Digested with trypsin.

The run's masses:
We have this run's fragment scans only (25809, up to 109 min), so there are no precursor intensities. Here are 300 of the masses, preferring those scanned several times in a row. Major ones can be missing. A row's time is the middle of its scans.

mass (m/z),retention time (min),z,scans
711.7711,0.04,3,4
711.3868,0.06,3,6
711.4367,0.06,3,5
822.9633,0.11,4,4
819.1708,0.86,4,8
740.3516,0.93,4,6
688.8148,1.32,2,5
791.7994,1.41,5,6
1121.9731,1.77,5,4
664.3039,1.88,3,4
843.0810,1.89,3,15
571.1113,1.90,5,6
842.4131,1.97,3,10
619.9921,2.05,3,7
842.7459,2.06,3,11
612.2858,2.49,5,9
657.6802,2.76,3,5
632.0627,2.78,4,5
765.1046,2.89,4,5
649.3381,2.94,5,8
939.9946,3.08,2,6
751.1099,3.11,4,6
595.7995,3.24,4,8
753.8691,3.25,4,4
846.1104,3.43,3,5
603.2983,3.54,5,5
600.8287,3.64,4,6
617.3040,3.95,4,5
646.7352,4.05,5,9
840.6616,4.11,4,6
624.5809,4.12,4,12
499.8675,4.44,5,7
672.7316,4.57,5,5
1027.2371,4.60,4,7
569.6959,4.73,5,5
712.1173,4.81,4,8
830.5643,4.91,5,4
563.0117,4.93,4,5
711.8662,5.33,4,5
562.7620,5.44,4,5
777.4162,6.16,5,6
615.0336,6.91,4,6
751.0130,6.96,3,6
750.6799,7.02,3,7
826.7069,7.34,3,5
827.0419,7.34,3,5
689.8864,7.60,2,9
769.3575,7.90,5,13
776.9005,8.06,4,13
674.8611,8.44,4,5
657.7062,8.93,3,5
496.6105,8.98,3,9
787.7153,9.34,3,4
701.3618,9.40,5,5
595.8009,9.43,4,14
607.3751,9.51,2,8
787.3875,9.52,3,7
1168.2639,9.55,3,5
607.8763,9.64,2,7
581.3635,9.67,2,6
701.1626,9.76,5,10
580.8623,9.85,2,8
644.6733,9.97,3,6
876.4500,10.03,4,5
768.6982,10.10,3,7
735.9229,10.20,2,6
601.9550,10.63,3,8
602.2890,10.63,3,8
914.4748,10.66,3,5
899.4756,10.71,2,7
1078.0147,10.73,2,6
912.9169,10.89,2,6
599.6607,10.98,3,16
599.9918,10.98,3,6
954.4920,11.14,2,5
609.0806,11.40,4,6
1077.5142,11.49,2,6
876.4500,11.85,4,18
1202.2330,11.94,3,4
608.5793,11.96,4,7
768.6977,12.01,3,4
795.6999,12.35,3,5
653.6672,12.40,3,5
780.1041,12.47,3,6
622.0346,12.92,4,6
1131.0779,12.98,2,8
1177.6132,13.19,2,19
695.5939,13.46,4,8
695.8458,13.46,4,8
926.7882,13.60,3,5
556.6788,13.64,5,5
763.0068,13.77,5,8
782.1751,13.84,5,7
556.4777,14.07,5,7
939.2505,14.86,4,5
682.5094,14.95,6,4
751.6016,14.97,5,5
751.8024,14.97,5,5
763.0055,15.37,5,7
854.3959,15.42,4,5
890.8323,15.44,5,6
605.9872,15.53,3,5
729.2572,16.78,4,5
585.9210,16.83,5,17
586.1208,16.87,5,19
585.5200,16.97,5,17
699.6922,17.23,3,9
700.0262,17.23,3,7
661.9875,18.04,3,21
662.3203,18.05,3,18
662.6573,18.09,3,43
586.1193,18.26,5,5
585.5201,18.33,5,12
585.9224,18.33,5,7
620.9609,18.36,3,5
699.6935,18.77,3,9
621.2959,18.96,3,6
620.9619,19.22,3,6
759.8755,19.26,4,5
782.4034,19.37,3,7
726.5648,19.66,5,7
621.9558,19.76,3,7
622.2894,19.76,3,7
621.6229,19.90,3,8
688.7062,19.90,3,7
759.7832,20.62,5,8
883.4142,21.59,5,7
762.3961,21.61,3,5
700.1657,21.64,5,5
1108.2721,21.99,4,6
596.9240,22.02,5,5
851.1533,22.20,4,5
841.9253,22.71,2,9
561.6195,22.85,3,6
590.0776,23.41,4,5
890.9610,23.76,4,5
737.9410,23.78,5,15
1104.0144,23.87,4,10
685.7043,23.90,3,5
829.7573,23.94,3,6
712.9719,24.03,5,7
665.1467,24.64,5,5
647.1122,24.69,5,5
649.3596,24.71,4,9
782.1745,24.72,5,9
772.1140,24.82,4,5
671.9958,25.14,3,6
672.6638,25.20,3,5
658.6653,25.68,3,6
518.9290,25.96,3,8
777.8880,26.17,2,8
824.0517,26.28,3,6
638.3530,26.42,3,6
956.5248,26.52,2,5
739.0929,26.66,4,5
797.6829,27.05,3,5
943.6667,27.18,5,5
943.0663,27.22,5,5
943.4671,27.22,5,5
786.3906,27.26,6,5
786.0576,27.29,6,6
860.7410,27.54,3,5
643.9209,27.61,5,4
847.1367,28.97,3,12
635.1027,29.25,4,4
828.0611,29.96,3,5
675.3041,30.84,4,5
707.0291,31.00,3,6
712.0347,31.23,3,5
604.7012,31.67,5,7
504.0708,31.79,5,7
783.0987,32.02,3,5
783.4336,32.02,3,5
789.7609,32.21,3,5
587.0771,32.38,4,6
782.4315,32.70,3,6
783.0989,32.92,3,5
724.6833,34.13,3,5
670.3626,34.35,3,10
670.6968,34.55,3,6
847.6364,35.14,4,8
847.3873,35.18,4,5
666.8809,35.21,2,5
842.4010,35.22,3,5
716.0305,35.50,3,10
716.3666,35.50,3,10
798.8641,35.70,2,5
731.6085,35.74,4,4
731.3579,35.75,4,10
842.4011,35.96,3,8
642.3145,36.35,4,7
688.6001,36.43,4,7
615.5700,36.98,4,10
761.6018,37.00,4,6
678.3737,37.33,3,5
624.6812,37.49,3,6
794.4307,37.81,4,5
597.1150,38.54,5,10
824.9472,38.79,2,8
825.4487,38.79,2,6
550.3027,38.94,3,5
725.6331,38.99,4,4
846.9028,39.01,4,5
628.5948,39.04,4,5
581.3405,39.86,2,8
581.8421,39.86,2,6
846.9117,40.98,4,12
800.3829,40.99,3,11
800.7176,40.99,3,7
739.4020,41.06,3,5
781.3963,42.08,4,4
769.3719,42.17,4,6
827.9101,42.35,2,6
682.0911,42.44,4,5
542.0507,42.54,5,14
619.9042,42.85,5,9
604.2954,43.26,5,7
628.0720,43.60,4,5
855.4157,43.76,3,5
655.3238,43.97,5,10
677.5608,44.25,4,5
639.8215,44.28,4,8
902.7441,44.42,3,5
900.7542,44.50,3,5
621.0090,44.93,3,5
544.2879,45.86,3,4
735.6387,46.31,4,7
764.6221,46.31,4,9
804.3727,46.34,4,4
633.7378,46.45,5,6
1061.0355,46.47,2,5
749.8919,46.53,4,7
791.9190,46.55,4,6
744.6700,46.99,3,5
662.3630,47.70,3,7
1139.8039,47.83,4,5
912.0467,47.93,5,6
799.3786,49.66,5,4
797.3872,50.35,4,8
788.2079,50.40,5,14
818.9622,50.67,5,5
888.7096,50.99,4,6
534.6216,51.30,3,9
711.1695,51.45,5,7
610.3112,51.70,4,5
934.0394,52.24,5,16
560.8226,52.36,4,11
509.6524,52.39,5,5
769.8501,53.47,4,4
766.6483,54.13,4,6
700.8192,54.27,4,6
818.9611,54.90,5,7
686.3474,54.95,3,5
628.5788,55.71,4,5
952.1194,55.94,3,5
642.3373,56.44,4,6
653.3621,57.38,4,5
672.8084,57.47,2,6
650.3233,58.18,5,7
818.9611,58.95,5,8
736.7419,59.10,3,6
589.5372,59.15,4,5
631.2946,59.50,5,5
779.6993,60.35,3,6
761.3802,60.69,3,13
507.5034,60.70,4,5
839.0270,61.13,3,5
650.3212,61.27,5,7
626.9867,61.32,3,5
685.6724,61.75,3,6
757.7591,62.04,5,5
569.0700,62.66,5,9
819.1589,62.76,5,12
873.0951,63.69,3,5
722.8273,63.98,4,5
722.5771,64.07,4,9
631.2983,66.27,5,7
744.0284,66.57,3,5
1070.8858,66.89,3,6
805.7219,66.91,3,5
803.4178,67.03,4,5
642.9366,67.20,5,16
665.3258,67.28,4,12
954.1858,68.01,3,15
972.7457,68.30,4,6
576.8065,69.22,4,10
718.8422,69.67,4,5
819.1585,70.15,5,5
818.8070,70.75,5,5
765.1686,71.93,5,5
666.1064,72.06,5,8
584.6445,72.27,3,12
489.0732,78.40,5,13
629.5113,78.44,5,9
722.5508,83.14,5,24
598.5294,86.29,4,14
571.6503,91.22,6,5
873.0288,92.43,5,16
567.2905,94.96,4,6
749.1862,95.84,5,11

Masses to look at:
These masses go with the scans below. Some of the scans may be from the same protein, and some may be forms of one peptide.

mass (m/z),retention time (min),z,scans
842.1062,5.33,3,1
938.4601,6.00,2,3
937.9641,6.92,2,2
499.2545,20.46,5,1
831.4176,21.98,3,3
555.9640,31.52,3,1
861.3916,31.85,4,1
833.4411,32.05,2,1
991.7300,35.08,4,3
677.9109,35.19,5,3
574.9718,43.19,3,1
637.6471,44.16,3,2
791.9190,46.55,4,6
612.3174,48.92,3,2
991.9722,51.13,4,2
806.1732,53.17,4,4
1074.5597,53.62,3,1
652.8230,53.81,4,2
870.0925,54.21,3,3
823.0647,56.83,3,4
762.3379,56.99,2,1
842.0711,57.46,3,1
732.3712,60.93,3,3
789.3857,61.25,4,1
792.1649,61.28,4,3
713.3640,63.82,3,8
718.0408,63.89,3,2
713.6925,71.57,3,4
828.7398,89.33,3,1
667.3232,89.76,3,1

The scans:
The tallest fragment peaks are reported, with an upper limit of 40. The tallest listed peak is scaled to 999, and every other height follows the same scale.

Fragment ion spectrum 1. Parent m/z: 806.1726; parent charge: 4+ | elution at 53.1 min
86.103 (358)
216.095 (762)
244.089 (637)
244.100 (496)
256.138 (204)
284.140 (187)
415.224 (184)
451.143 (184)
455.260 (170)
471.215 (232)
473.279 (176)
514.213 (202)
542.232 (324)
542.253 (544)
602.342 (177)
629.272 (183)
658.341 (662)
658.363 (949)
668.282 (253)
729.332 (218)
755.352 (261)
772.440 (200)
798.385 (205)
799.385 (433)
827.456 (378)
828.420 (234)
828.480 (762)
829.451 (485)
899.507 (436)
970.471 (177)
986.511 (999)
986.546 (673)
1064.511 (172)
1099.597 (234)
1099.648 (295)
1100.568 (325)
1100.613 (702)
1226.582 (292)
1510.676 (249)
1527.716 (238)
Labelled peaks: y4 473.279 | y6 +GQ 658.363 | y8 +GL 828.480 | y9 +A 899.507 | y10 +S 986.546 | y22²⁺ 1099.597 | b2 +(+57.02)-DA 244.089 | b4 +LN 471.215 | b5 +A 542.253 | b6 +S 629.272 | b8 +GL 799.385 | b12 1226.582 | b15 +VDS 1527.716 | b7-H2O 668.282 | b15-NH3 1510.676 | b15-H2O²⁺ 755.352 | a2 216.095 | PSDVD internal 514.213
Rank 1: (+57.02)-DALNASGLKPSDVDSVILGNVLSAGLGQNIAR, probability 40%

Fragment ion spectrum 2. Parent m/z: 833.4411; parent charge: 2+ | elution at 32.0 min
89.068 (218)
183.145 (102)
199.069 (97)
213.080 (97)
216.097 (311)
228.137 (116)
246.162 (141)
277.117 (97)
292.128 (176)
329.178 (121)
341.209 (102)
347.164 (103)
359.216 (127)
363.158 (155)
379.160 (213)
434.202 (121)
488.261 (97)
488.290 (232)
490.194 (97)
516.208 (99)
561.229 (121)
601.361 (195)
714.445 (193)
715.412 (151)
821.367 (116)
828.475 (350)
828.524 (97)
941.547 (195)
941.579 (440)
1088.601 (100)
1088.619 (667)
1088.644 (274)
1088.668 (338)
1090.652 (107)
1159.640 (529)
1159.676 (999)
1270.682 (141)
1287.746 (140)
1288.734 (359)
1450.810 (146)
Labelled peaks: y4 488.290 | y5 +L 601.361 | y6 +L 714.445 | y8 +LN 941.579 | y9 +F 1088.644 | y10 +A 1159.676 | y11 +Q 1287.746 | y12 +Y 1450.810 | b2 +TN 216.097 | b3 +Y 379.160 | b2-NH3 199.069 | b4-NH3 490.194 | b5-NH3 561.229 | b7-NH3 821.367 | YQ internal 292.128
Rank 1: TNYQAFLNLLEIAR, probability 99%

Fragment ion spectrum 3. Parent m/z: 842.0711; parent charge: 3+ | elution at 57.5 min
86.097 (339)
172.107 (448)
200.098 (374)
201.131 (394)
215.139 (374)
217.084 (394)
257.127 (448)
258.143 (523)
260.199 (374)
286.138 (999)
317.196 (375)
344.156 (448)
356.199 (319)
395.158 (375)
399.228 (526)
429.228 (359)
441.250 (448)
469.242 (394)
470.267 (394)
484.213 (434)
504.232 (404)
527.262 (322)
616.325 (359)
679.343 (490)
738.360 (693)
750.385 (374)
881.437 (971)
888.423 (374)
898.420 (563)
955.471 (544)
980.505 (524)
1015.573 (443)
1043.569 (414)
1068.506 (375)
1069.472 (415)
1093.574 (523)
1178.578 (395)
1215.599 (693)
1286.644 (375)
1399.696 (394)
Labelled peaks: y3 +FFK 441.250 | y5 +TH 679.343 | y6 +A 750.385 | y7 +M 881.437 | y8 +V 980.505 | y9 +L 1093.574 | b3 +(+57.02)-AAG 257.127 | b4 +S 344.156 | y11-H2O²⁺ 616.325 | a2 172.107 | LSG internal 258.143 | L/I immonium 86.097
Rank 1: (+57.02)-AAGSSLSGQAIC(+57.02)DGVLVMATHFFK, probability 40%

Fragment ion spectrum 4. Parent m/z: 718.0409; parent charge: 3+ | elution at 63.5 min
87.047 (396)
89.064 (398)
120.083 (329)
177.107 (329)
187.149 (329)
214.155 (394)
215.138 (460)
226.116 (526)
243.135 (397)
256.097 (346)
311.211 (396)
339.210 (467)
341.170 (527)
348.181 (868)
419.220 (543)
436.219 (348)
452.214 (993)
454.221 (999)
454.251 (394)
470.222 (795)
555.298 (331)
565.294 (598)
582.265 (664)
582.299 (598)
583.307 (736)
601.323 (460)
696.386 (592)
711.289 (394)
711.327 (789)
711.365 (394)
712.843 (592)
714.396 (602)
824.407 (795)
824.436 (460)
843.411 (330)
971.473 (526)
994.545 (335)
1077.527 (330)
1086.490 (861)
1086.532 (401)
Labelled peaks: y3 +NSK 348.181 | y4 +A 419.220 | y5 +Y 582.299 | y6 +E 711.327 | y7 +L 824.407 | y8 +F 971.473 | y9 +D 1086.490 | b6 601.323 | y15-NH3²⁺ 824.436 | b3-H2O 256.097 | b5-H2O 470.222 | b6-H2O 583.307 | F immonium 120.083
Rank 1: EGSLTLVPGVLDFLEYANSK, probability 90%

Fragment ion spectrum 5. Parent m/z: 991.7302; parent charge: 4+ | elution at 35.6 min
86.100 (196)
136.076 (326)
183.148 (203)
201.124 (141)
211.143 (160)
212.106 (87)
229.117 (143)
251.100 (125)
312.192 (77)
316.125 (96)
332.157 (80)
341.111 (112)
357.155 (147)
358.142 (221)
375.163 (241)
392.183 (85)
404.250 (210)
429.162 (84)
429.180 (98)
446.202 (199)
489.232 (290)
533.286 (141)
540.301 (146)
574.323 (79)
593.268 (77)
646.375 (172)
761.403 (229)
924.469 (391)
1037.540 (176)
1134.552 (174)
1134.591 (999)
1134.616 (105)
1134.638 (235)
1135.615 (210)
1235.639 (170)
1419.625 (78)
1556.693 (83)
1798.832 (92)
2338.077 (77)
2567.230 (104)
Labelled peaks: y4 404.250 | y5 +E 533.286 | y6 +L 646.375 | y7 +D 761.403 | y8 +Y 924.469 | y9 +L 1037.540 | y10 +P 1134.616 | y11 +T 1235.639 | b2 +NP 212.106 | b3 +Y 375.163 | b4 +A 446.202 | b5 +F 593.268 | b12 1419.625 | b13 +H 1556.693 | b15 +IE 1798.832 | b3-H2O 357.155 | b3-NH3 358.142 | b4-NH3 429.180 | PL-CO internal 183.148 | LD-CO internal 201.124 | PL internal 211.143 | LD internal 229.117 | PTI internal 312.192 | PYA internal 332.157 | LDY internal 392.183 | PLYD internal 489.232 | PTILD internal 540.301 | Y immonium 136.076
Rank 1: NPYAFFQNHTQAHIEPTILDLDYTPLYDLESGIK, probability 90%

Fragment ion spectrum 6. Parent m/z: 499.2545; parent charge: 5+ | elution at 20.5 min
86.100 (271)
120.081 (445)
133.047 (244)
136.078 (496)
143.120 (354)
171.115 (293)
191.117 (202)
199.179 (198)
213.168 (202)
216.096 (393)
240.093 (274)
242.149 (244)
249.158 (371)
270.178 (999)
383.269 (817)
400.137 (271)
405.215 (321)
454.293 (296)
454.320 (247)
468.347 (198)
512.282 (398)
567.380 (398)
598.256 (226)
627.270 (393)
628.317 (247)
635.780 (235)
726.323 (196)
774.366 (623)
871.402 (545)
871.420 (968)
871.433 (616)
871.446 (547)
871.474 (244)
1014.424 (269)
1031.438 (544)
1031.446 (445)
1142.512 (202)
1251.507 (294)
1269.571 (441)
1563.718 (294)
Labelled peaks: y4 512.282 | y6 +FD 774.366 | y7 +P 871.433 | y8 +C(+57.02) 1031.446 | y12 1563.718 | b2 +GL 171.115 | b3 +V 270.178 | b4 +L 383.269 | b6 +IA 567.380 | y8-NH3 1014.424 | y9-NH3 1142.512 | y10-H2O 1269.571 | y10-NH3²⁺ 635.780 | a2 143.120 | SQ internal 216.096 | LQ internal 242.149 | F immonium 120.081 | Y immonium 136.078
Rank 1: GLVLIAFSQYLQQC(+57.02)PFDEHVK, probability 90%

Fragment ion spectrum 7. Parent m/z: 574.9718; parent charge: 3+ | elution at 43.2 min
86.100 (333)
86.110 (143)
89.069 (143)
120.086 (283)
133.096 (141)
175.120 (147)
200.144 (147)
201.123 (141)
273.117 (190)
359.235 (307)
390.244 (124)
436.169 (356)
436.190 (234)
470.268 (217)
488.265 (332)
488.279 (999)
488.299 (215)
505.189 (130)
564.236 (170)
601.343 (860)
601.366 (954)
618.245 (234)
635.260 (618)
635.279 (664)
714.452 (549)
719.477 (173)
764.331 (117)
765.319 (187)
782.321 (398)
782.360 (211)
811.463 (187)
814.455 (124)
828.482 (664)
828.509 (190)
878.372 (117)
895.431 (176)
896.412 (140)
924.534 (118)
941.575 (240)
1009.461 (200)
Compared with scan 2, the neutral mass is about 57.03 Da heavier. Recurring here: that scan's y4, y5, y6 and y8. Shifted by that mass: scan 2's b2 to 273.117, b3 to 436.190.
Labelled peaks: y1 +R 175.120 | y3 +IA 359.235 | y4 +E 488.279 | y5 +L 601.366 | y6 +L 714.452 | y7 +N 828.482 | y8 +L 941.575 | b2 +(+57.02)-TN 273.117 | b3 +Y 436.190 | b4 +Q 564.236 | b5 +A 635.279 | b6 +F 782.360 | b7 +L 895.431 | b8 +N 1009.461 | y4-H2O 470.268 | y7-NH3 811.463 | y8-NH3 924.534 | b5-NH3 618.245 | b6-H2O 764.331 | b6-NH3 765.319
Rank 1: (+57.02)-TNYQAFLNLLEIAR, probability 65%

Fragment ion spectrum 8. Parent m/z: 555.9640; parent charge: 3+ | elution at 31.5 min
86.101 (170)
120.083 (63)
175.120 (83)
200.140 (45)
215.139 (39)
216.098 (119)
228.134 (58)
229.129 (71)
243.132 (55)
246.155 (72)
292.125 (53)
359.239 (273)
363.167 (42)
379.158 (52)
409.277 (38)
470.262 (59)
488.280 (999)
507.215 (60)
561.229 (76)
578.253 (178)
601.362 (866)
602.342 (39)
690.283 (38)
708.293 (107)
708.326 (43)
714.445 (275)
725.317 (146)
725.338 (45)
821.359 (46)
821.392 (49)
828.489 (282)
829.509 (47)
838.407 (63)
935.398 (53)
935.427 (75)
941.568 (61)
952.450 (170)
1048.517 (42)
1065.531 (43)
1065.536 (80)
Same neutral mass as scan 2, in a different charge state. The peaks in common include that scan's b2, b3, y4, y5, y6 and y8.
Labelled peaks: y1 +R 175.120 | y2 +A 246.155 | y3 +I 359.239 | y4 +E 488.280 | y5 +L 601.362 | y6 +L 714.445 | y7 +N 828.489 | y8 +L 941.568 | b2 +TN 216.098 | b3 +Y 379.158 | b4 +Q 507.215 | b5 +A 578.253 | b6 +F 725.317 | b7 +L 838.407 | b8 +N 952.450 | b9 +L 1065.536 | y2-NH3 229.129 | y4-H2O 470.262 | b5-NH3 561.229 | b6-NH3 708.293 | b8-NH3 935.427 | b9-NH3 1048.517 | LN-CO internal 200.140 | LE-CO internal 215.139 | LN internal 228.134 | LE internal 243.132 | YQ internal 292.125 | YQA internal 363.167 | F immonium 120.083
Rank 1: TNYQAFLNLLEIAR, probability 99%

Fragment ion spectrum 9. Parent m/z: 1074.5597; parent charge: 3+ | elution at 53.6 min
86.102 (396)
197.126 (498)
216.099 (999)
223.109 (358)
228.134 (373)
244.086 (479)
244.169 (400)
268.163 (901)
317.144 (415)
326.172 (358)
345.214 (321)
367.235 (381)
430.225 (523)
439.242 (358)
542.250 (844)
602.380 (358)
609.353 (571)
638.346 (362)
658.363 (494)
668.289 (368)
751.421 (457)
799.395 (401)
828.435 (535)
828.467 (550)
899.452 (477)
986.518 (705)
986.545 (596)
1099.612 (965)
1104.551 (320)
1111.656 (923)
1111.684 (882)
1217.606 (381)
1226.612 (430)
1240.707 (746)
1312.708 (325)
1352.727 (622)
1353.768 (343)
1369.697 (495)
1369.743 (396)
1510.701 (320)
Labelled peaks: y6 658.363 | y8 +GL 828.467 | y10 +SA 986.545 | y11 +L 1099.612 | y13 +NV 1312.708 | y14 +G 1369.743 | b5 542.250 | b8 +SGL 799.395 | b12 1226.612 | y14-NH3 1352.727 | b7-H2O 668.289 | b15-NH3 1510.701 | b25-NH3²⁺ 1217.606 | a2 216.099 | GLG internal 228.134
Rank 1: (+57.02)-DALNASGLKPSDVDSVILGNVLSAGLGQNIAR, probability 35%

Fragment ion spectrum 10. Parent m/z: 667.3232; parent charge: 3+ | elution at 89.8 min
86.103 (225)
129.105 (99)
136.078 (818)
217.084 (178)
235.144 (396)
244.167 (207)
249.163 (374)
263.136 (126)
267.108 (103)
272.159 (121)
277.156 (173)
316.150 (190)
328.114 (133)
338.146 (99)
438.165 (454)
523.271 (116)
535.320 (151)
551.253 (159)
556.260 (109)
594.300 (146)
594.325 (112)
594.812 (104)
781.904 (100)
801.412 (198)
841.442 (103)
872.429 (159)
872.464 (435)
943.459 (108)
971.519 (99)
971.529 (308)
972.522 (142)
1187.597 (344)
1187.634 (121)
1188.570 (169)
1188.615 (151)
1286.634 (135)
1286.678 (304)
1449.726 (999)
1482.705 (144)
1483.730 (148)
Labelled peaks: y5 535.320 | y7 +EH 801.412 | y8 +A 872.464 | y9 +V 971.529 | y11 +SE 1187.597 | y11²⁺ 594.300 | y12 +V 1286.678 | y13 +Y 1449.726 | y14²⁺ +I 781.904 | b3 +(-17.03)-QYY 438.165 | b4 +I 551.253 | YV-CO internal 235.144 | YV internal 263.136 | EH internal 267.108 | VSE internal 316.150 | AEH internal 338.146 | Y immonium 136.078
Rank 1: (-17.03)-QYYIYVSEVAEHFAGLK, probability 99%

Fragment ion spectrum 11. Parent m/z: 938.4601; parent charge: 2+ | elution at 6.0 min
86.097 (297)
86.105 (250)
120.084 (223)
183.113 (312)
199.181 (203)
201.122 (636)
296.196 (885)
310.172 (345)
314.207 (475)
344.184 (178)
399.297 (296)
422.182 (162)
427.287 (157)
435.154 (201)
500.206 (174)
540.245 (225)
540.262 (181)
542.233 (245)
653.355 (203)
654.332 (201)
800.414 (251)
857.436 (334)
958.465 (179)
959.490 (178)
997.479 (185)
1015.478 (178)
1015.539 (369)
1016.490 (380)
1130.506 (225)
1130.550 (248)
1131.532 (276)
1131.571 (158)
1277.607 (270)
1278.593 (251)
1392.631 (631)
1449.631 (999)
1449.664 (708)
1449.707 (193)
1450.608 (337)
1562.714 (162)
Labelled peaks: no assignments
Rank 1: no confident match

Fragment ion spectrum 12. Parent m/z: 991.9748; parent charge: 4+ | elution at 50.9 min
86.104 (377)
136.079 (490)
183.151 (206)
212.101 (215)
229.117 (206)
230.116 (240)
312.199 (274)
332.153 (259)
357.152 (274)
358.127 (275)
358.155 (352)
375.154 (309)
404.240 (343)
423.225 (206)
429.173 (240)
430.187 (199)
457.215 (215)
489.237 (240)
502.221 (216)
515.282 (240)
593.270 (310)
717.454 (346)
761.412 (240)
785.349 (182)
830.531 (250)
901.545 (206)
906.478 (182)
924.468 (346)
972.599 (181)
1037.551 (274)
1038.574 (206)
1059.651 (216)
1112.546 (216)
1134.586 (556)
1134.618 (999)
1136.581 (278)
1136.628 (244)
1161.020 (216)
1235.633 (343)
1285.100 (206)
Labelled peaks: y7 761.412 | y8 +Y 924.468 | y9 +L 1037.551 | y10 +P 1134.618 | y11 +T 1235.633 | b2 +NP 212.101 | b5 +YAF 593.270 | b19²⁺ 1112.546 | y5-H2O 515.282 | b3-H2O 357.152 | b4-NH3 429.173 | PLYD internal 489.237
Rank 1: NPYAFFQN(+0.98)HTQAHIEPTILDLDYTPLYDLESGIK, probability 35%; or NPYAFFQNHTQ(+0.98)AHIEPTILDLDYTPLYDLESGIK, probability 10%; or NPYAFFQ(+0.98)NHTQAHIEPTILDLDYTPLYDLESGIK, probability 10%
The peaks do not settle the modification site.

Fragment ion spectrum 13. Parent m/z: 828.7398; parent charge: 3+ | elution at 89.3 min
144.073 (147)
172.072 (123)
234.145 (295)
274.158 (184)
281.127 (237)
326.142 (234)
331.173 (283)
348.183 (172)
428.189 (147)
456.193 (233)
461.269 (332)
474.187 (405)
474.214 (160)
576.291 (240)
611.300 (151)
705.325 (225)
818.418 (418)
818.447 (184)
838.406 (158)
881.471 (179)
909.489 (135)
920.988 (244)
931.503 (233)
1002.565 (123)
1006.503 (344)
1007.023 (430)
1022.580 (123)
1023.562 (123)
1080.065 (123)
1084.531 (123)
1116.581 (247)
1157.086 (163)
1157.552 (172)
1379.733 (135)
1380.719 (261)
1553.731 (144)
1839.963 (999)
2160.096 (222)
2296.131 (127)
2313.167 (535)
Labelled peaks: y2 +SK 234.145 | y3 +N 348.183 | y4 +L 461.269 | y5 +D 576.291 | y6 +E 705.325 | y7 +L 818.418 | y8 +I 931.503 | y9 +A 1002.565 | y10 +N 1116.581 | y16 1839.963 | y18²⁺ +GD 1006.503 | y19²⁺ +F 1080.065 | y21 +PG 2313.167 | y21²⁺ 1157.086 | b2 +(+57.02)-GG 172.072 | b4 +PG 326.142 | b15 1553.731 | y21-NH3 2296.131
Rank 1: (+57.02)-GGPGFGDPIERDLNAILEDLNSK, probability 75%

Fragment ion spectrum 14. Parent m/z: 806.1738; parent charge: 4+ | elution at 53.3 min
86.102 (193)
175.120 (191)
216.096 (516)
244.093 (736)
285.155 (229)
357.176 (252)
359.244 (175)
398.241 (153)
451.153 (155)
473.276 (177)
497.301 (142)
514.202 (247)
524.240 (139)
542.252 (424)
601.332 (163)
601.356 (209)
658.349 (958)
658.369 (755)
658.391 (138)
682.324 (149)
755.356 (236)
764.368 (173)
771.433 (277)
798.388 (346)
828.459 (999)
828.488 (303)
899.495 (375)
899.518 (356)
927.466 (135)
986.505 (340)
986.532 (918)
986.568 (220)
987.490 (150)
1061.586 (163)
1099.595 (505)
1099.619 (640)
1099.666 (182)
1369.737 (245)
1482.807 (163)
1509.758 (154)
Labelled peaks: y1 +R 175.120 | y3 +IA 359.244 | y4 +N 473.276 | y5 +Q 601.332 | y6 +G 658.369 | y7 +L 771.433 | y8 +G 828.459 | y9 +A 899.495 | y10 +S 986.532 | y11 +L 1099.619 | y14 +GNV 1369.737 | y22²⁺ 1099.595 | b2 +(+57.02)-DA 244.093 | b3 +L 357.176 | b5 +NA 542.252 | b15²⁺ 764.368 | b5-H2O 524.240 | b15-H2O²⁺ 755.356 | a2 216.096 | LGN internal 285.155 | ILGN internal 398.241
Rank 1: (+57.02)-DALNASGLKPSDVDSVILGNVLSAGLGQNIAR, probability 70%

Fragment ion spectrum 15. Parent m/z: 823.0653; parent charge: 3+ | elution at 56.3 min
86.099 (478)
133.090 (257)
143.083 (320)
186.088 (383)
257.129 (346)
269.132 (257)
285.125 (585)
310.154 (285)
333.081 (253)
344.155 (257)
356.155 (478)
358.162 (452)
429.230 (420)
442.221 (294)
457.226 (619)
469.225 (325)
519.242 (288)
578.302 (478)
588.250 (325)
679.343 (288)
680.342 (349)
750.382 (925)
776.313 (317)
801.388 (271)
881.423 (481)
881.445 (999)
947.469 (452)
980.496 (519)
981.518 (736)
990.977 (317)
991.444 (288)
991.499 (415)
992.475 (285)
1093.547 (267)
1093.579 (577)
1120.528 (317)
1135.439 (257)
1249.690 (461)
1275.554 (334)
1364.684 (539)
Labelled peaks: y4 578.302 | y5 +T 679.343 | y6 +A 750.382 | y7 +M 881.423 | y8 +V 980.496 | y9 +L 1093.579 | y11 +GV 1249.690 | y12 +D 1364.684 | y17²⁺ 947.469 | y18²⁺ +S 990.977 | b2 +AA 143.083 | b14 1275.554 | b5-H2O 356.155 | GQ internal 186.088 | C(+57.02)DG internal 333.081 | SGQA internal 344.155 | L/I immonium 86.099
Rank 1: AAGSSLSGQAIC(+57.02)DGVLVMATHFFK, probability 99%

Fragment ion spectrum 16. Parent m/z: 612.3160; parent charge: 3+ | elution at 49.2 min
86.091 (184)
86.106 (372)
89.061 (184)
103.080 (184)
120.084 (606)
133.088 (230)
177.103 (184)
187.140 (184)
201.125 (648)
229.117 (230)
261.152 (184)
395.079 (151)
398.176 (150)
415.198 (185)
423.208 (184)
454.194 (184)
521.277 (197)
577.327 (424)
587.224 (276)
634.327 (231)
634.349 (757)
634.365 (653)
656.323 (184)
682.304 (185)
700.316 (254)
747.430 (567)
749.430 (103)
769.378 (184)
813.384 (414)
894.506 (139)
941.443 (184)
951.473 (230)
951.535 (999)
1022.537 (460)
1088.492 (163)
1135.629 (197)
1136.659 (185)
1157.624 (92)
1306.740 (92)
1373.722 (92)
Labelled peaks: y5 577.327 | y6 +G 634.349 | y7 +I 747.430 | y8 +F 894.506 | y9 +G 951.535 | y10 +A 1022.537 | y11 +I 1135.629 | b2 +DL 229.117 | b6 587.224 | b7 +L 700.316 | b8 +I 813.384 | b10 +AG 941.443 | b11 +F 1088.492 | b7-H2O 682.304 | a2 201.125 | F immonium 120.084
Rank 1: DLDN(+0.98)AGLIAGFIGPYGLK, probability 90%

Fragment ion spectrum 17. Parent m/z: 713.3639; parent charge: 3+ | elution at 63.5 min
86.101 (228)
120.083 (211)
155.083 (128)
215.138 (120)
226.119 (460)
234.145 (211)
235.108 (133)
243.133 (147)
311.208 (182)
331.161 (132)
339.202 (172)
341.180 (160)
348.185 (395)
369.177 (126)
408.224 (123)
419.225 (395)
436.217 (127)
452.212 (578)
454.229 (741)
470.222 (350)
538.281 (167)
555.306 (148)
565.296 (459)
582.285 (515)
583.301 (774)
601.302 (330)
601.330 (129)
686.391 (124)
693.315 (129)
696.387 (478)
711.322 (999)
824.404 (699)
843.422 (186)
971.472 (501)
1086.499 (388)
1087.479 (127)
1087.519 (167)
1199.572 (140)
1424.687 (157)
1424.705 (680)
Labelled peaks: y2 +SK 234.145 | y3 +N 348.185 | y4 +A 419.225 | y5 +Y 582.285 | y6 +E 711.322 | y7 +L 824.404 | y8 +F 971.472 | y9 +D 1086.499 | y10 +L 1199.572 | y13 +PGA 1424.705 | b6 601.330 | y3-NH3 331.161 | y6-H2O 693.315 | b4-H2O 369.177 | b5-H2O 470.222 | b6-H2O 583.301 | b7-H2O 696.387 | LT internal 215.138 | PGA internal 226.119 | YA internal 235.108 | LE internal 243.133 | IPGA internal 339.202 | PGALD internal 454.229 | F immonium 120.083
Rank 1: EGSLTLIPGALDFLEYANSK, probability 99%

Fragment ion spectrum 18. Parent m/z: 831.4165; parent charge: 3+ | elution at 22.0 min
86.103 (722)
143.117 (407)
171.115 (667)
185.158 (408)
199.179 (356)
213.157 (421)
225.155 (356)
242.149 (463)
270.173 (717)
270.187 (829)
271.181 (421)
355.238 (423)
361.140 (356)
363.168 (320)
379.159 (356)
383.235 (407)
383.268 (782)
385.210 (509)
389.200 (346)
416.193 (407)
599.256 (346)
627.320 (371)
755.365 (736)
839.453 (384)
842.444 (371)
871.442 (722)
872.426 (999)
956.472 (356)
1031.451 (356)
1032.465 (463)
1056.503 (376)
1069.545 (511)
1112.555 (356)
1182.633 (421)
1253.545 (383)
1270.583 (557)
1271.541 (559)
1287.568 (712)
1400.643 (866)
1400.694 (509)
The same neutral mass as scan 6, in a different charge state, but 2 min later. The peaks in common include scan 6's b2, b4, y7 and y8.
Labelled peaks: y3 +HVK 383.235 | y5 +DE 627.320 | y7 +PF 871.442 | y8 +C(+57.02) 1031.451 | y10 +QQ 1287.568 | y11 +L 1400.643 | b2 +GL 171.115 | b3 +V 270.187 | b4 +L 383.268 | y10-NH3 1270.583 | a2 143.117 | FSQ internal 363.168
Rank 1: GLVLIAFSQYLQQC(+57.02)PFDEHVK, probability 90%

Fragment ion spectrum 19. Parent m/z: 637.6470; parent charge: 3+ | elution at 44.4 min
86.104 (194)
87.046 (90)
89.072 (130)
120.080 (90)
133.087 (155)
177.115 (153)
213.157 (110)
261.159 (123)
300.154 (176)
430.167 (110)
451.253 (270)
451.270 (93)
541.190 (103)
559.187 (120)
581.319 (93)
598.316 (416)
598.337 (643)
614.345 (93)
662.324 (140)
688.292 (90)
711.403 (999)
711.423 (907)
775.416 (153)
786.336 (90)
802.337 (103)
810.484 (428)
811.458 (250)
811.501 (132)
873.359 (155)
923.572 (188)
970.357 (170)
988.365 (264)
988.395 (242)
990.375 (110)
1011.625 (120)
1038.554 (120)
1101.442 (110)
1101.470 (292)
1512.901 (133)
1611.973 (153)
Labelled peaks: y3 +LYR 451.270 | y4 +F 598.337 | y5 +L 711.423 | y6 +V 810.484 | y7 +I 923.572 | b8 802.337 | b9 +A 873.359 | b10 +D 988.395 | b11 +I 1101.470 | y4-NH3 581.319 | b10-H2O 970.357 | LF internal 261.159 | F immonium 120.080
Rank 1: DSGGIEQDADIVLFLYR, probability 90%

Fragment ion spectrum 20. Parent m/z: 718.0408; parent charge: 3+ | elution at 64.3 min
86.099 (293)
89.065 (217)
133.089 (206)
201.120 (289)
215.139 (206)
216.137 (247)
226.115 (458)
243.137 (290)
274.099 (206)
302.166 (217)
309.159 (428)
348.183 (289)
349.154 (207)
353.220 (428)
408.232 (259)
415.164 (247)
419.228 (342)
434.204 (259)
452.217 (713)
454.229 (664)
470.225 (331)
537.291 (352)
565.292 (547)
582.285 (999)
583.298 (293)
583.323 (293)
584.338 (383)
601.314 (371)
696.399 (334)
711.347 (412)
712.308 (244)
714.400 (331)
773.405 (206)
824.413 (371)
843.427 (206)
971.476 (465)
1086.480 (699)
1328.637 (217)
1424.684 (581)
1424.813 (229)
Same precursor as scan 4. Shared peaks include scan 4's b6, y3, y4, y5, y7 and y8.
Labelled peaks: y3 +NSK 348.183 | y4 +A 419.228 | y5 +Y 582.285 | y7 +LE 824.413 | y8 +F 971.476 | b3 +EGS 274.099 | b6 +LTL 601.314 | y2-H2O 216.137 | b5-H2O 470.225 | b6-H2O 583.298 | SLT internal 302.166 | L/I immonium 86.099
Rank 1: EGSLTLVPGVLDFLEYANSK, probability 90%

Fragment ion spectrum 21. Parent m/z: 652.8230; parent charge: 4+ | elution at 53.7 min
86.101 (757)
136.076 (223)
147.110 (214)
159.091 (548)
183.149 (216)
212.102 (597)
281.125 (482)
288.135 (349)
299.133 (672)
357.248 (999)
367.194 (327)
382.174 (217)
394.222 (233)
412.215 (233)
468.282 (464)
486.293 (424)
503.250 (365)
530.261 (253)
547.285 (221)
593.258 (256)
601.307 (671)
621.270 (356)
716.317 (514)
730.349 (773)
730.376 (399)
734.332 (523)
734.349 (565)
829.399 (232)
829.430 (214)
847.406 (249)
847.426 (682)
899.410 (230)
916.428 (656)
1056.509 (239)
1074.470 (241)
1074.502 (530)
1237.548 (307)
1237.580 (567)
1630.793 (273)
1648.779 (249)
Labelled peaks: y1 +K 147.110 | y3 +PI 357.248 | y4 +E 486.293 | y6 +ED 730.349 | y7 +W 916.428 | y9 +GT 1074.502 | y10 +Y 1237.580 | y14 1648.779 | b5 621.270 | b6 +I 734.349 | b7 +I 847.426 | y4-H2O 468.282 | y7-NH3 899.410 | y9-H2O 1056.509 | y14-H2O 1630.793 | b3-H2O 288.135 | b7-H2O 829.430 | PN internal 212.102 | PNS-H2O internal 281.125 | PNS internal 299.133 | LPNS internal 412.215 | TEWI internal 530.261 | Y immonium 136.076 | W immonium 159.091
Rank 1: FGTEWIILPNSLYGTWEDEPIK, probability 55%; or FGTEWIILPNSLYGTWEDEPLK, probability 45%
The I/L forms fit the peaks equally well.

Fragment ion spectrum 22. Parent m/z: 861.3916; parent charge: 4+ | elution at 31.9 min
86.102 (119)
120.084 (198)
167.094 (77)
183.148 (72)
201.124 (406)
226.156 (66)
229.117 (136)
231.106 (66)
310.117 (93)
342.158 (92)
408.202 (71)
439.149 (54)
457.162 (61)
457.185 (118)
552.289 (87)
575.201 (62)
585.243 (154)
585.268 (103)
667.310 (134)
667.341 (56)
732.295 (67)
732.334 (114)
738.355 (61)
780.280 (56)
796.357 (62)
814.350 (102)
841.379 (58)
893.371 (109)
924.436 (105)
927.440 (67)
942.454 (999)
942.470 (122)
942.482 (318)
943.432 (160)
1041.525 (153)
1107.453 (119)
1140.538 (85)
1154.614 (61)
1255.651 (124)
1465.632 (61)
Labelled peaks: y4 585.268 | y5 +F 732.334 | y7 +PI 942.470 | y8 +V 1041.525 | y9 +L 1154.614 | y10 +T 1255.651 | b2 +DI 229.117 | y15-H2O²⁺ 927.440 | a2 201.124 | PIFH(+57.02) internal 552.289 | PIFH(+57.02)DE internal 796.357
Rank 1: DIFTNNDC(+57.02)AIGNVHPC(+57.02)DIMTLVPIFH(+57.02)DEK, probability 25%; or DIFTNNDC(+57.02)AIGNVHPC(+57.02)DIMTLVPIFHDE(+57.02)K, probability 5%; or DIFTNNDC(+57.02)AIGNVHPC(+57.02)DIMTLVPIFHD(+57.02)EK, probability 5%
The peaks do not settle the modification site.

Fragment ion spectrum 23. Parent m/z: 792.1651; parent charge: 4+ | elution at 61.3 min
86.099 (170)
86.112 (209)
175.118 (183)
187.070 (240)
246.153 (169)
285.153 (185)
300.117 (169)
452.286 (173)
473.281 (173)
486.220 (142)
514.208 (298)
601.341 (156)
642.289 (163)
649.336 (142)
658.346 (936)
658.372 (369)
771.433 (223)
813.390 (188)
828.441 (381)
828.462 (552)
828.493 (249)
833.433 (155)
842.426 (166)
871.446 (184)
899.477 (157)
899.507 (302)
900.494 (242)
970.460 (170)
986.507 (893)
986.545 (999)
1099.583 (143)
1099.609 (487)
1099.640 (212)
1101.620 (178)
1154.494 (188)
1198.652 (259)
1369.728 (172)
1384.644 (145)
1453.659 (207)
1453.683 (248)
Labelled peaks: y1 +R 175.118 | y2 +A 246.153 | y4 +NI 473.281 | y5 +Q 601.341 | y6 +G 658.372 | y7 +L 771.433 | y8 +G 828.462 | y9 +A 899.507 | y10 +S 986.545 | y11 +L 1099.609 | y14 +GNV 1369.728 | y22²⁺ 1099.583 | b2 +DA 187.070 | b5 +LN(+0.98)A 486.220 | b9 871.446 | b14 1384.644 | b17²⁺ +SVI 842.426 | b15-H2O 1453.683 | b17-H2O²⁺ 833.433 | LGN internal 285.153 | PSD internal 300.117 | PSDVD internal 514.208 | L/I immonium 86.099
Rank 1: DALN(+0.98)ASGLKPSDVDSVILGNVLSAGLGQNIAR, probability 90%

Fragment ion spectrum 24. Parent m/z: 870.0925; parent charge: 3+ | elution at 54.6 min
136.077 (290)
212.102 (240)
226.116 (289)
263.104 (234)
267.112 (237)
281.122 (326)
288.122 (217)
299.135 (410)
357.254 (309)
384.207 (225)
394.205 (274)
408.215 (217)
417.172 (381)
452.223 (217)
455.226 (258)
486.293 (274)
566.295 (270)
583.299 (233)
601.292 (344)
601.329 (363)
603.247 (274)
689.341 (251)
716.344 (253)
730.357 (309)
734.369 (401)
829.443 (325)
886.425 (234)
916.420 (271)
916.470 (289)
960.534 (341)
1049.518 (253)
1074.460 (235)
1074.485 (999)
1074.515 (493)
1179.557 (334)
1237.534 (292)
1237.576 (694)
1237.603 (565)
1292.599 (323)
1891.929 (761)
Labelled peaks: y3 +PIK 357.254 | y4 +E 486.293 | y5 +D 601.329 | y6 +E 730.357 | y9 +GTW 1074.515 | y10 +Y 1237.576 | b8 960.534 | y5-H2O 583.299 | b4-H2O 417.172 | b5-H2O 603.247 | b6-H2O 716.344 | GTE internal 288.122 | PNS internal 299.135 | Y immonium 136.077
Rank 1: FGTEWIILPNSLYGTWEDEPIK, probability 50%; or FGTEWIILPNSLYGTWEDEPLK, probability 40%
The I/L forms fit the peaks equally well.

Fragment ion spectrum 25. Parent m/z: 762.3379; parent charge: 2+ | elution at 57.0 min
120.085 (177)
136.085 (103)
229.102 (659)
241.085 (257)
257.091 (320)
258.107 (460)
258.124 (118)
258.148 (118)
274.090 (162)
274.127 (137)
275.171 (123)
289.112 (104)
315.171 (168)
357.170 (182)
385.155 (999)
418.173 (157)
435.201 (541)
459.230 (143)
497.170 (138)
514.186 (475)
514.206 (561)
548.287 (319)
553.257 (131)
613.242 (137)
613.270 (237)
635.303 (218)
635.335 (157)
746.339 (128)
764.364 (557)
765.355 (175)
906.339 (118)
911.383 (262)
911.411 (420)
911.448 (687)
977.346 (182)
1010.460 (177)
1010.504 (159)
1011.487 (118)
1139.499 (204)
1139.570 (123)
Labelled peaks: y2 +QK 275.171 | y3 +C(+57.02) 435.201 | y4 +L 548.287 | y6 +ES 764.364 | y7 +F 911.411 | y8 +V 1010.504 | b2 +C(+39.99)I 257.091 | b3 +Q 385.155 | b4 +E 514.206 | b5 +V 613.270 | y2-NH3 258.148 | y3-NH3 418.173 | y6-H2O 746.339 | b4-NH3 497.170 | a2 229.102 | QE internal 258.107
Rank 1: C(+39.99)IQEVFESLC(+57.02)QK, probability 75%

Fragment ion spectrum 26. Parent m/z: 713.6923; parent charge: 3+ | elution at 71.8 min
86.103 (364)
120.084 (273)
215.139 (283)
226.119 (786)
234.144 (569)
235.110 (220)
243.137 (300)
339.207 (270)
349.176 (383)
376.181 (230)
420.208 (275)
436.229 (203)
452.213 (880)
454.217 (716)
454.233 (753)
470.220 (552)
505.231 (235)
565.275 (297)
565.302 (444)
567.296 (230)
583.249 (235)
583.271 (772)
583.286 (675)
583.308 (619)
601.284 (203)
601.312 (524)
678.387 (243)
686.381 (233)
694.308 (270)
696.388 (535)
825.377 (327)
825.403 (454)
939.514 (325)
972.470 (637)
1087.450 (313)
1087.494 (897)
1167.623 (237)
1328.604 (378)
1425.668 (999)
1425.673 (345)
Compared with scan 17, this peptide measures about 0.99 Da heavier. Recurring here: scan 17's y2. Moved by the same mass: scan 17's y3 to 349.176, y4 to 420.208, y5 to 583.271, y7 to 825.403, y8 to 972.470.
Labelled peaks: y2 +SK 234.144 | y3 +N(+0.98) 349.176 | y4 +A 420.208 | y5 +Y 583.271 | y7 +LE 825.403 | y8 +F 972.470 | y9 +D 1087.494 | y13 1425.673 | b6 601.312 | b10 939.514 | b12 +LD 1167.623 | y6-H2O 694.308 | b5-H2O 470.220 | b6-H2O 583.308 | b7-H2O 696.388 | LT internal 215.139 | PGA internal 226.119 | DFLE internal 505.231
Rank 1: EGSLTLIPGALDFLEYAN(+0.98)SK, probability 99%

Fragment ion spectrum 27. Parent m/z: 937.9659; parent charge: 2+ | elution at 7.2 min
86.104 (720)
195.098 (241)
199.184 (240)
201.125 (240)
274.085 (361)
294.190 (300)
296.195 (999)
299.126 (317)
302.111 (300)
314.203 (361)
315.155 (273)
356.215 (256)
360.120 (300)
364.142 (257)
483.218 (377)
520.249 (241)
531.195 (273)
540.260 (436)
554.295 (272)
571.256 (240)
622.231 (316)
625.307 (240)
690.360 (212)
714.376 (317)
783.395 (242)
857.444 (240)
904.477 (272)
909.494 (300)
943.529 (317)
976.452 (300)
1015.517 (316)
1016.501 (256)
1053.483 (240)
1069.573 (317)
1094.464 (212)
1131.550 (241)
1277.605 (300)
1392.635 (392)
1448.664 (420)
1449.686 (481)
Labelled peaks: y4 540.260 | y7 +GFL 857.444 | y9 +GT 1015.517 | y11 +FD 1277.605 | y13 +GN 1448.664 | b2 +IS 201.125 | b3 +L 314.203 | y6-NH3 783.395 | b3-H2O 296.195
Rank 1: ISLIGNFDGTGFLTEYK, probability 90%

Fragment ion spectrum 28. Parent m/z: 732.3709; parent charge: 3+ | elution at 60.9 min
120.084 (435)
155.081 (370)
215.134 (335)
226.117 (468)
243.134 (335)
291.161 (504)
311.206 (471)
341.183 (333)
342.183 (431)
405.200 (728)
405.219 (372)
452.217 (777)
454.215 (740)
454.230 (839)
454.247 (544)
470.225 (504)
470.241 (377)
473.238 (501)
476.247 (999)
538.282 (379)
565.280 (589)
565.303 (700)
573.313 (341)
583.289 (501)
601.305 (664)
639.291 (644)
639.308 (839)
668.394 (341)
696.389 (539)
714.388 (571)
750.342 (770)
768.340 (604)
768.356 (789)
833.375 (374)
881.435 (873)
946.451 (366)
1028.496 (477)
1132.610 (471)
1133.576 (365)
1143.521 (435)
Labelled peaks: no assignments
Rank 1: unidentified

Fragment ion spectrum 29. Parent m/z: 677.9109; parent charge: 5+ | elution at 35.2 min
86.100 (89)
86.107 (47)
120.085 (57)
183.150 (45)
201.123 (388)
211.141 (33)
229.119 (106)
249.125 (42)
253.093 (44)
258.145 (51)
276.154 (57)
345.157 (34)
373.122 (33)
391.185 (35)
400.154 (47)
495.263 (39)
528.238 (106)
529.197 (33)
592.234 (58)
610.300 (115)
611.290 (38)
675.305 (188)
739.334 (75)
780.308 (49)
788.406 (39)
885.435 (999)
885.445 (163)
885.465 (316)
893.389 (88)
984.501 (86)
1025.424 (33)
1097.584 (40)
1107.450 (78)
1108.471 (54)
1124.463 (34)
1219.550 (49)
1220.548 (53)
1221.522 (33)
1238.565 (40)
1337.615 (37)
Labelled peaks: y2 +EK 276.154 | y3 +D 391.185 | y4 +H 528.238 | y5 +F 675.305 | y6 +I 788.406 | y7 +P 885.445 | y8 +V 984.501 | y9 +L 1097.584 | b2 +DI 229.119 | b11 1221.522 | y2-H2O 258.145 | a2 201.123 | C(+57.02)AI internal 345.157 | PIFHD internal 610.300 | PIFHDE internal 739.334
Rank 1: DIFTNNDC(+57.02)AIGNVHPC(+57.02)DIMTLVPIFHDEK, probability 90%

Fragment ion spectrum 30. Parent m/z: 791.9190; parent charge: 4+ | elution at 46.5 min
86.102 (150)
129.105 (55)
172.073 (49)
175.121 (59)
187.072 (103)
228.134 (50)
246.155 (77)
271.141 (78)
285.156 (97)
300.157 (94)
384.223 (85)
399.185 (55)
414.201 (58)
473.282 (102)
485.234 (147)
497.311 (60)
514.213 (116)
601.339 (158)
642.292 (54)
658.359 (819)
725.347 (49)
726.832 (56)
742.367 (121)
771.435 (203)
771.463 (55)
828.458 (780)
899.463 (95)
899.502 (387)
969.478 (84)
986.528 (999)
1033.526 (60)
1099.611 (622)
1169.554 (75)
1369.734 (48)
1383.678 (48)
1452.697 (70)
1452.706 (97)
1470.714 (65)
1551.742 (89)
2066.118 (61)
Against scan 23, the neutral mass is about 0.98 Da lighter. Recurring here: that scan's y5, y6, y7, y8, y9, y10, y11 and y14. Shifted by that mass: scan 23's b5 to 485.234, b14 to 1383.678.
Labelled peaks: y1 +R 175.121 | y2 +A 246.155 | y4 +NI 473.282 | y5 +Q 601.339 | y6 +G 658.359 | y7 +L 771.435 | y8 +G 828.458 | y9 +A 899.502 | y10 +S 986.528 | y11 +L 1099.611 | y14 +GNV 1369.734 | b2 +DA 187.072 | b3 +L 300.157 | b4 +N 414.201 | b5 +A 485.234 | b8 +SGL 742.367 | b14 1383.678 | b15 +S 1470.714 | b21 2066.118 | b21²⁺ 1033.526 | b8-NH3 725.347 | b15-H2O 1452.697 | b16-H2O 1551.742 | GN internal 172.073 | LN internal 228.134 | GNV internal 271.141 | LGN internal 285.156 | LGNV internal 384.223 | PSDV internal 399.185 | PSDVD internal 514.213
Rank 1: DALNASGLKPSDVDSVILGNVLSAGLGQNIAR, probability 99%

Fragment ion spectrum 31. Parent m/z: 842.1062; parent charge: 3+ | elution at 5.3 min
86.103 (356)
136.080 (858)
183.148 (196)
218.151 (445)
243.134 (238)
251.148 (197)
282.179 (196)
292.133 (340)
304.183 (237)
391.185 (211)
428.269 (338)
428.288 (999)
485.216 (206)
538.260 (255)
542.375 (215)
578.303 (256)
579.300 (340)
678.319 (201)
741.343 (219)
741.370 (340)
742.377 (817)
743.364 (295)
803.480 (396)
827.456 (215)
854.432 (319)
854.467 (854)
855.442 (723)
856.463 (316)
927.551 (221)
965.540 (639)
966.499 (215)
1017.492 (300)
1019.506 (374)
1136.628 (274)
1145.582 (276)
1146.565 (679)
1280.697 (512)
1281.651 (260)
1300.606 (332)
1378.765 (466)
Labelled peaks: y2 +AK 218.151 | y4 +PL 428.288 | y7 +N(+0.98)FL 803.480 | y10 +GIY 1136.628 | y12 +GS 1280.697 | b2 +HL 251.148 | b6 578.303 | b7 +Y 741.370 | b8 +I 854.467 | b10 +YQ 1145.582 | AGY internal 292.133
Rank 1: HLAQAGYIYQVGSGIYN(+0.98)FLPLAK, probability 75%

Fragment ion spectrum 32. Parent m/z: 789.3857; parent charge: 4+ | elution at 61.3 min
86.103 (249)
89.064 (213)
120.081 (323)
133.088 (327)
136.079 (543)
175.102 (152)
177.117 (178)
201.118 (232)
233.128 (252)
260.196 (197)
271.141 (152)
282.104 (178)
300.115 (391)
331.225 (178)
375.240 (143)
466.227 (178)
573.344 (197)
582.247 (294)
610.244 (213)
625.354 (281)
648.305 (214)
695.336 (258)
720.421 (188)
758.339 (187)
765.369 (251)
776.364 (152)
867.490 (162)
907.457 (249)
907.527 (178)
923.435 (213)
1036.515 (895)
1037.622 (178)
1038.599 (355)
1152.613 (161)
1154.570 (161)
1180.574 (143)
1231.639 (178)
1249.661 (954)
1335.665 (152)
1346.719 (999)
Labelled peaks: y2 +LK 260.196 | y3 +A 331.225 | y6 +FEI 720.421 | y7 +F 867.490 | y9 +GL 1037.622 | y10 +N(+0.98) 1152.613 | y11 +P 1249.661 | y11²⁺ 625.354 | y12 +P 1346.719 | b6 695.336 | b9 +VLE 1036.515 | b12 +PSD 1335.665 | y11-H2O 1231.639 | PSD-H2O internal 282.104 | PSD internal 300.115 | PSDFY internal 610.244 | F immonium 120.081
Rank 1: IEEVHSVLEPSDFYYPPN(+0.98)GLFFEIALK, probability 85%

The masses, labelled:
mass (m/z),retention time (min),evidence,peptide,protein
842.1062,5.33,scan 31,HLAQAGYIYQVGSGIYN(+0.98)FLPLAK (uncertain),"proS, if the peptide is right"
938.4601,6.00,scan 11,unlabelled,-
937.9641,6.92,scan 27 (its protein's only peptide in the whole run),ISLIGNFDGTGFLTEYK,Uncharacterized protein (Q9R7I2) (rests on one peptide)
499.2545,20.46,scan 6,GLVLIAFSQYLQQC(+57.02)PFDEHVK,"ALB of Bos taurus, a contaminant"
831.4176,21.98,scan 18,GLVLIAFSQYLQQC(+57.02)PFDEHVK,"ALB of Bos taurus, a contaminant"
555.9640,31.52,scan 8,TNYQAFLNLLEIAR,rfaD
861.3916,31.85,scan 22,DIFTNNDC(+57.02)AIGNVHPC(+57.02)DIMTLVPIFH(+57.02)DEK (only a guess),"Acetone carboxylase subunit alpha (A0ABD6HIV7), if the peptide is right"
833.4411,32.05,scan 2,TNYQAFLNLLEIAR,rfaD
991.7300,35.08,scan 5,NPYAFFQNHTQAHIEPTILDLDYTPLYDLESGIK,rfaD
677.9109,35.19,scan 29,DIFTNNDC(+57.02)AIGNVHPC(+57.02)DIMTLVPIFHDEK,Acetone carboxylase subunit alpha (A0ABD6HIV7)
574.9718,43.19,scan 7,(+57.02)-TNYQAFLNLLEIAR (uncertain),"rfaD, if the peptide is right"
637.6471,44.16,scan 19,DSGGIEQDADIVLFLYR,dnaB
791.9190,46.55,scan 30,DALNASGLKPSDVDSVILGNVLSAGLGQNIAR,a variant or close relative of Acetyl-CoA C-acetyltransferase (A0AAW9KUR1)
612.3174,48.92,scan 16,DLDN(+0.98)AGLIAGFIGPYGLK,a variant or close relative of proS
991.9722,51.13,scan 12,NPYAFFQN(+0.98)HTQAHIEPTILDLDYTPLYDLESGIK (only a guess),"rfaD, if the peptide is right"
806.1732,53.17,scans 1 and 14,(+57.02)-DALNASGLKPSDVDSVILGNVLSAGLGQNIAR (uncertain),"a variant or close relative of Acetyl-CoA C-acetyltransferase (A0AAW9KUR1), if the peptide is right"
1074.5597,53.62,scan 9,(+57.02)-DALNASGLKPSDVDSVILGNVLSAGLGQNIAR (only a guess),"a variant or close relative of Acetyl-CoA C-acetyltransferase (A0AAW9KUR1), if the peptide is right"
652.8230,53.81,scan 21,FGTEWIILPNSLYGTWEDEPIK (I or L uncertain),"5'-nucleotidase, lipoprotein e(P4) family (A0ABD7CDB6)"
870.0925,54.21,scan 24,FGTEWIILPNSLYGTWEDEPIK (I or L uncertain),"5'-nucleotidase, lipoprotein e(P4) family (A0ABD7CDB6)"
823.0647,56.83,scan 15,AAGSSLSGQAIC(+57.02)DGVLVMATHFFK,a variant or close relative of D-lactate dehydrogenase (cytochrome) (A0ABD6QYN7)
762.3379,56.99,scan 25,C(+39.99)IQEVFESLC(+57.02)QK (uncertain),"D-lactate dehydrogenase (cytochrome) (A0ABD6QYN7), if the peptide is right"
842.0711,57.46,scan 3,(+57.02)-AAGSSLSGQAIC(+57.02)DGVLVMATHFFK (only a guess),"a variant or close relative of D-lactate dehydrogenase (cytochrome) (A0ABD6QYN7), if the peptide is right"
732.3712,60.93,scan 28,unlabelled,-
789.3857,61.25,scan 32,IEEVHSVLEPSDFYYPPN(+0.98)GLFFEIALK,dnaB
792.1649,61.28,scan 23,DALN(+0.98)ASGLKPSDVDSVILGNVLSAGLGQNIAR,a variant or close relative of Acetyl-CoA C-acetyltransferase (A0AAW9KUR1)
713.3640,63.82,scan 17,EGSLTLIPGALDFLEYANSK,"5'-nucleotidase, lipoprotein e(P4) family (A0ABD7CDB6)"
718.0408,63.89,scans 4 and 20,EGSLTLVPGVLDFLEYANSK,"a variant or close relative of 5'-nucleotidase, lipoprotein e(P4) family (A0ABD7CDB6)"
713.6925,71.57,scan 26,EGSLTLIPGALDFLEYAN(+0.98)SK,"5'-nucleotidase, lipoprotein e(P4) family (A0ABD7CDB6)"
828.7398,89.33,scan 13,(+57.02)-GGPGFGDPIERDLNAILEDLNSK (uncertain),"Acetone carboxylase subunit alpha (A0ABD6HIV7), if the peptide is right"
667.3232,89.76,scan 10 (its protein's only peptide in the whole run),(-17.03)-QYYIYVSEVAEHFAGLK,HugZ family heme oxygenase (A0AAE7TS34) (rests on one peptide)

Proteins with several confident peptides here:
- Scans 2, 5 and 8: 2 peptides of ADP-glyceromanno-heptose 6-epimerase (rfaD, A0AAE7PIW7). These scans cover residues 114-127 and 282-315 of its 330 residues. Scans 7 and 12 may belong here too.
- Scans 4, 17, 20, 21, 24 and 26: 3 peptides of 5'-nucleotidase, lipoprotein e(P4) family (HGK51_06145, A0ABD7CDB6) or of its close relatives.
- Scans 19 and 32: 2 peptides of Replicative DNA helicase DnaB (dnaB, O25916). These scans cover residues 28-54 and 374-390 of its 488 residues.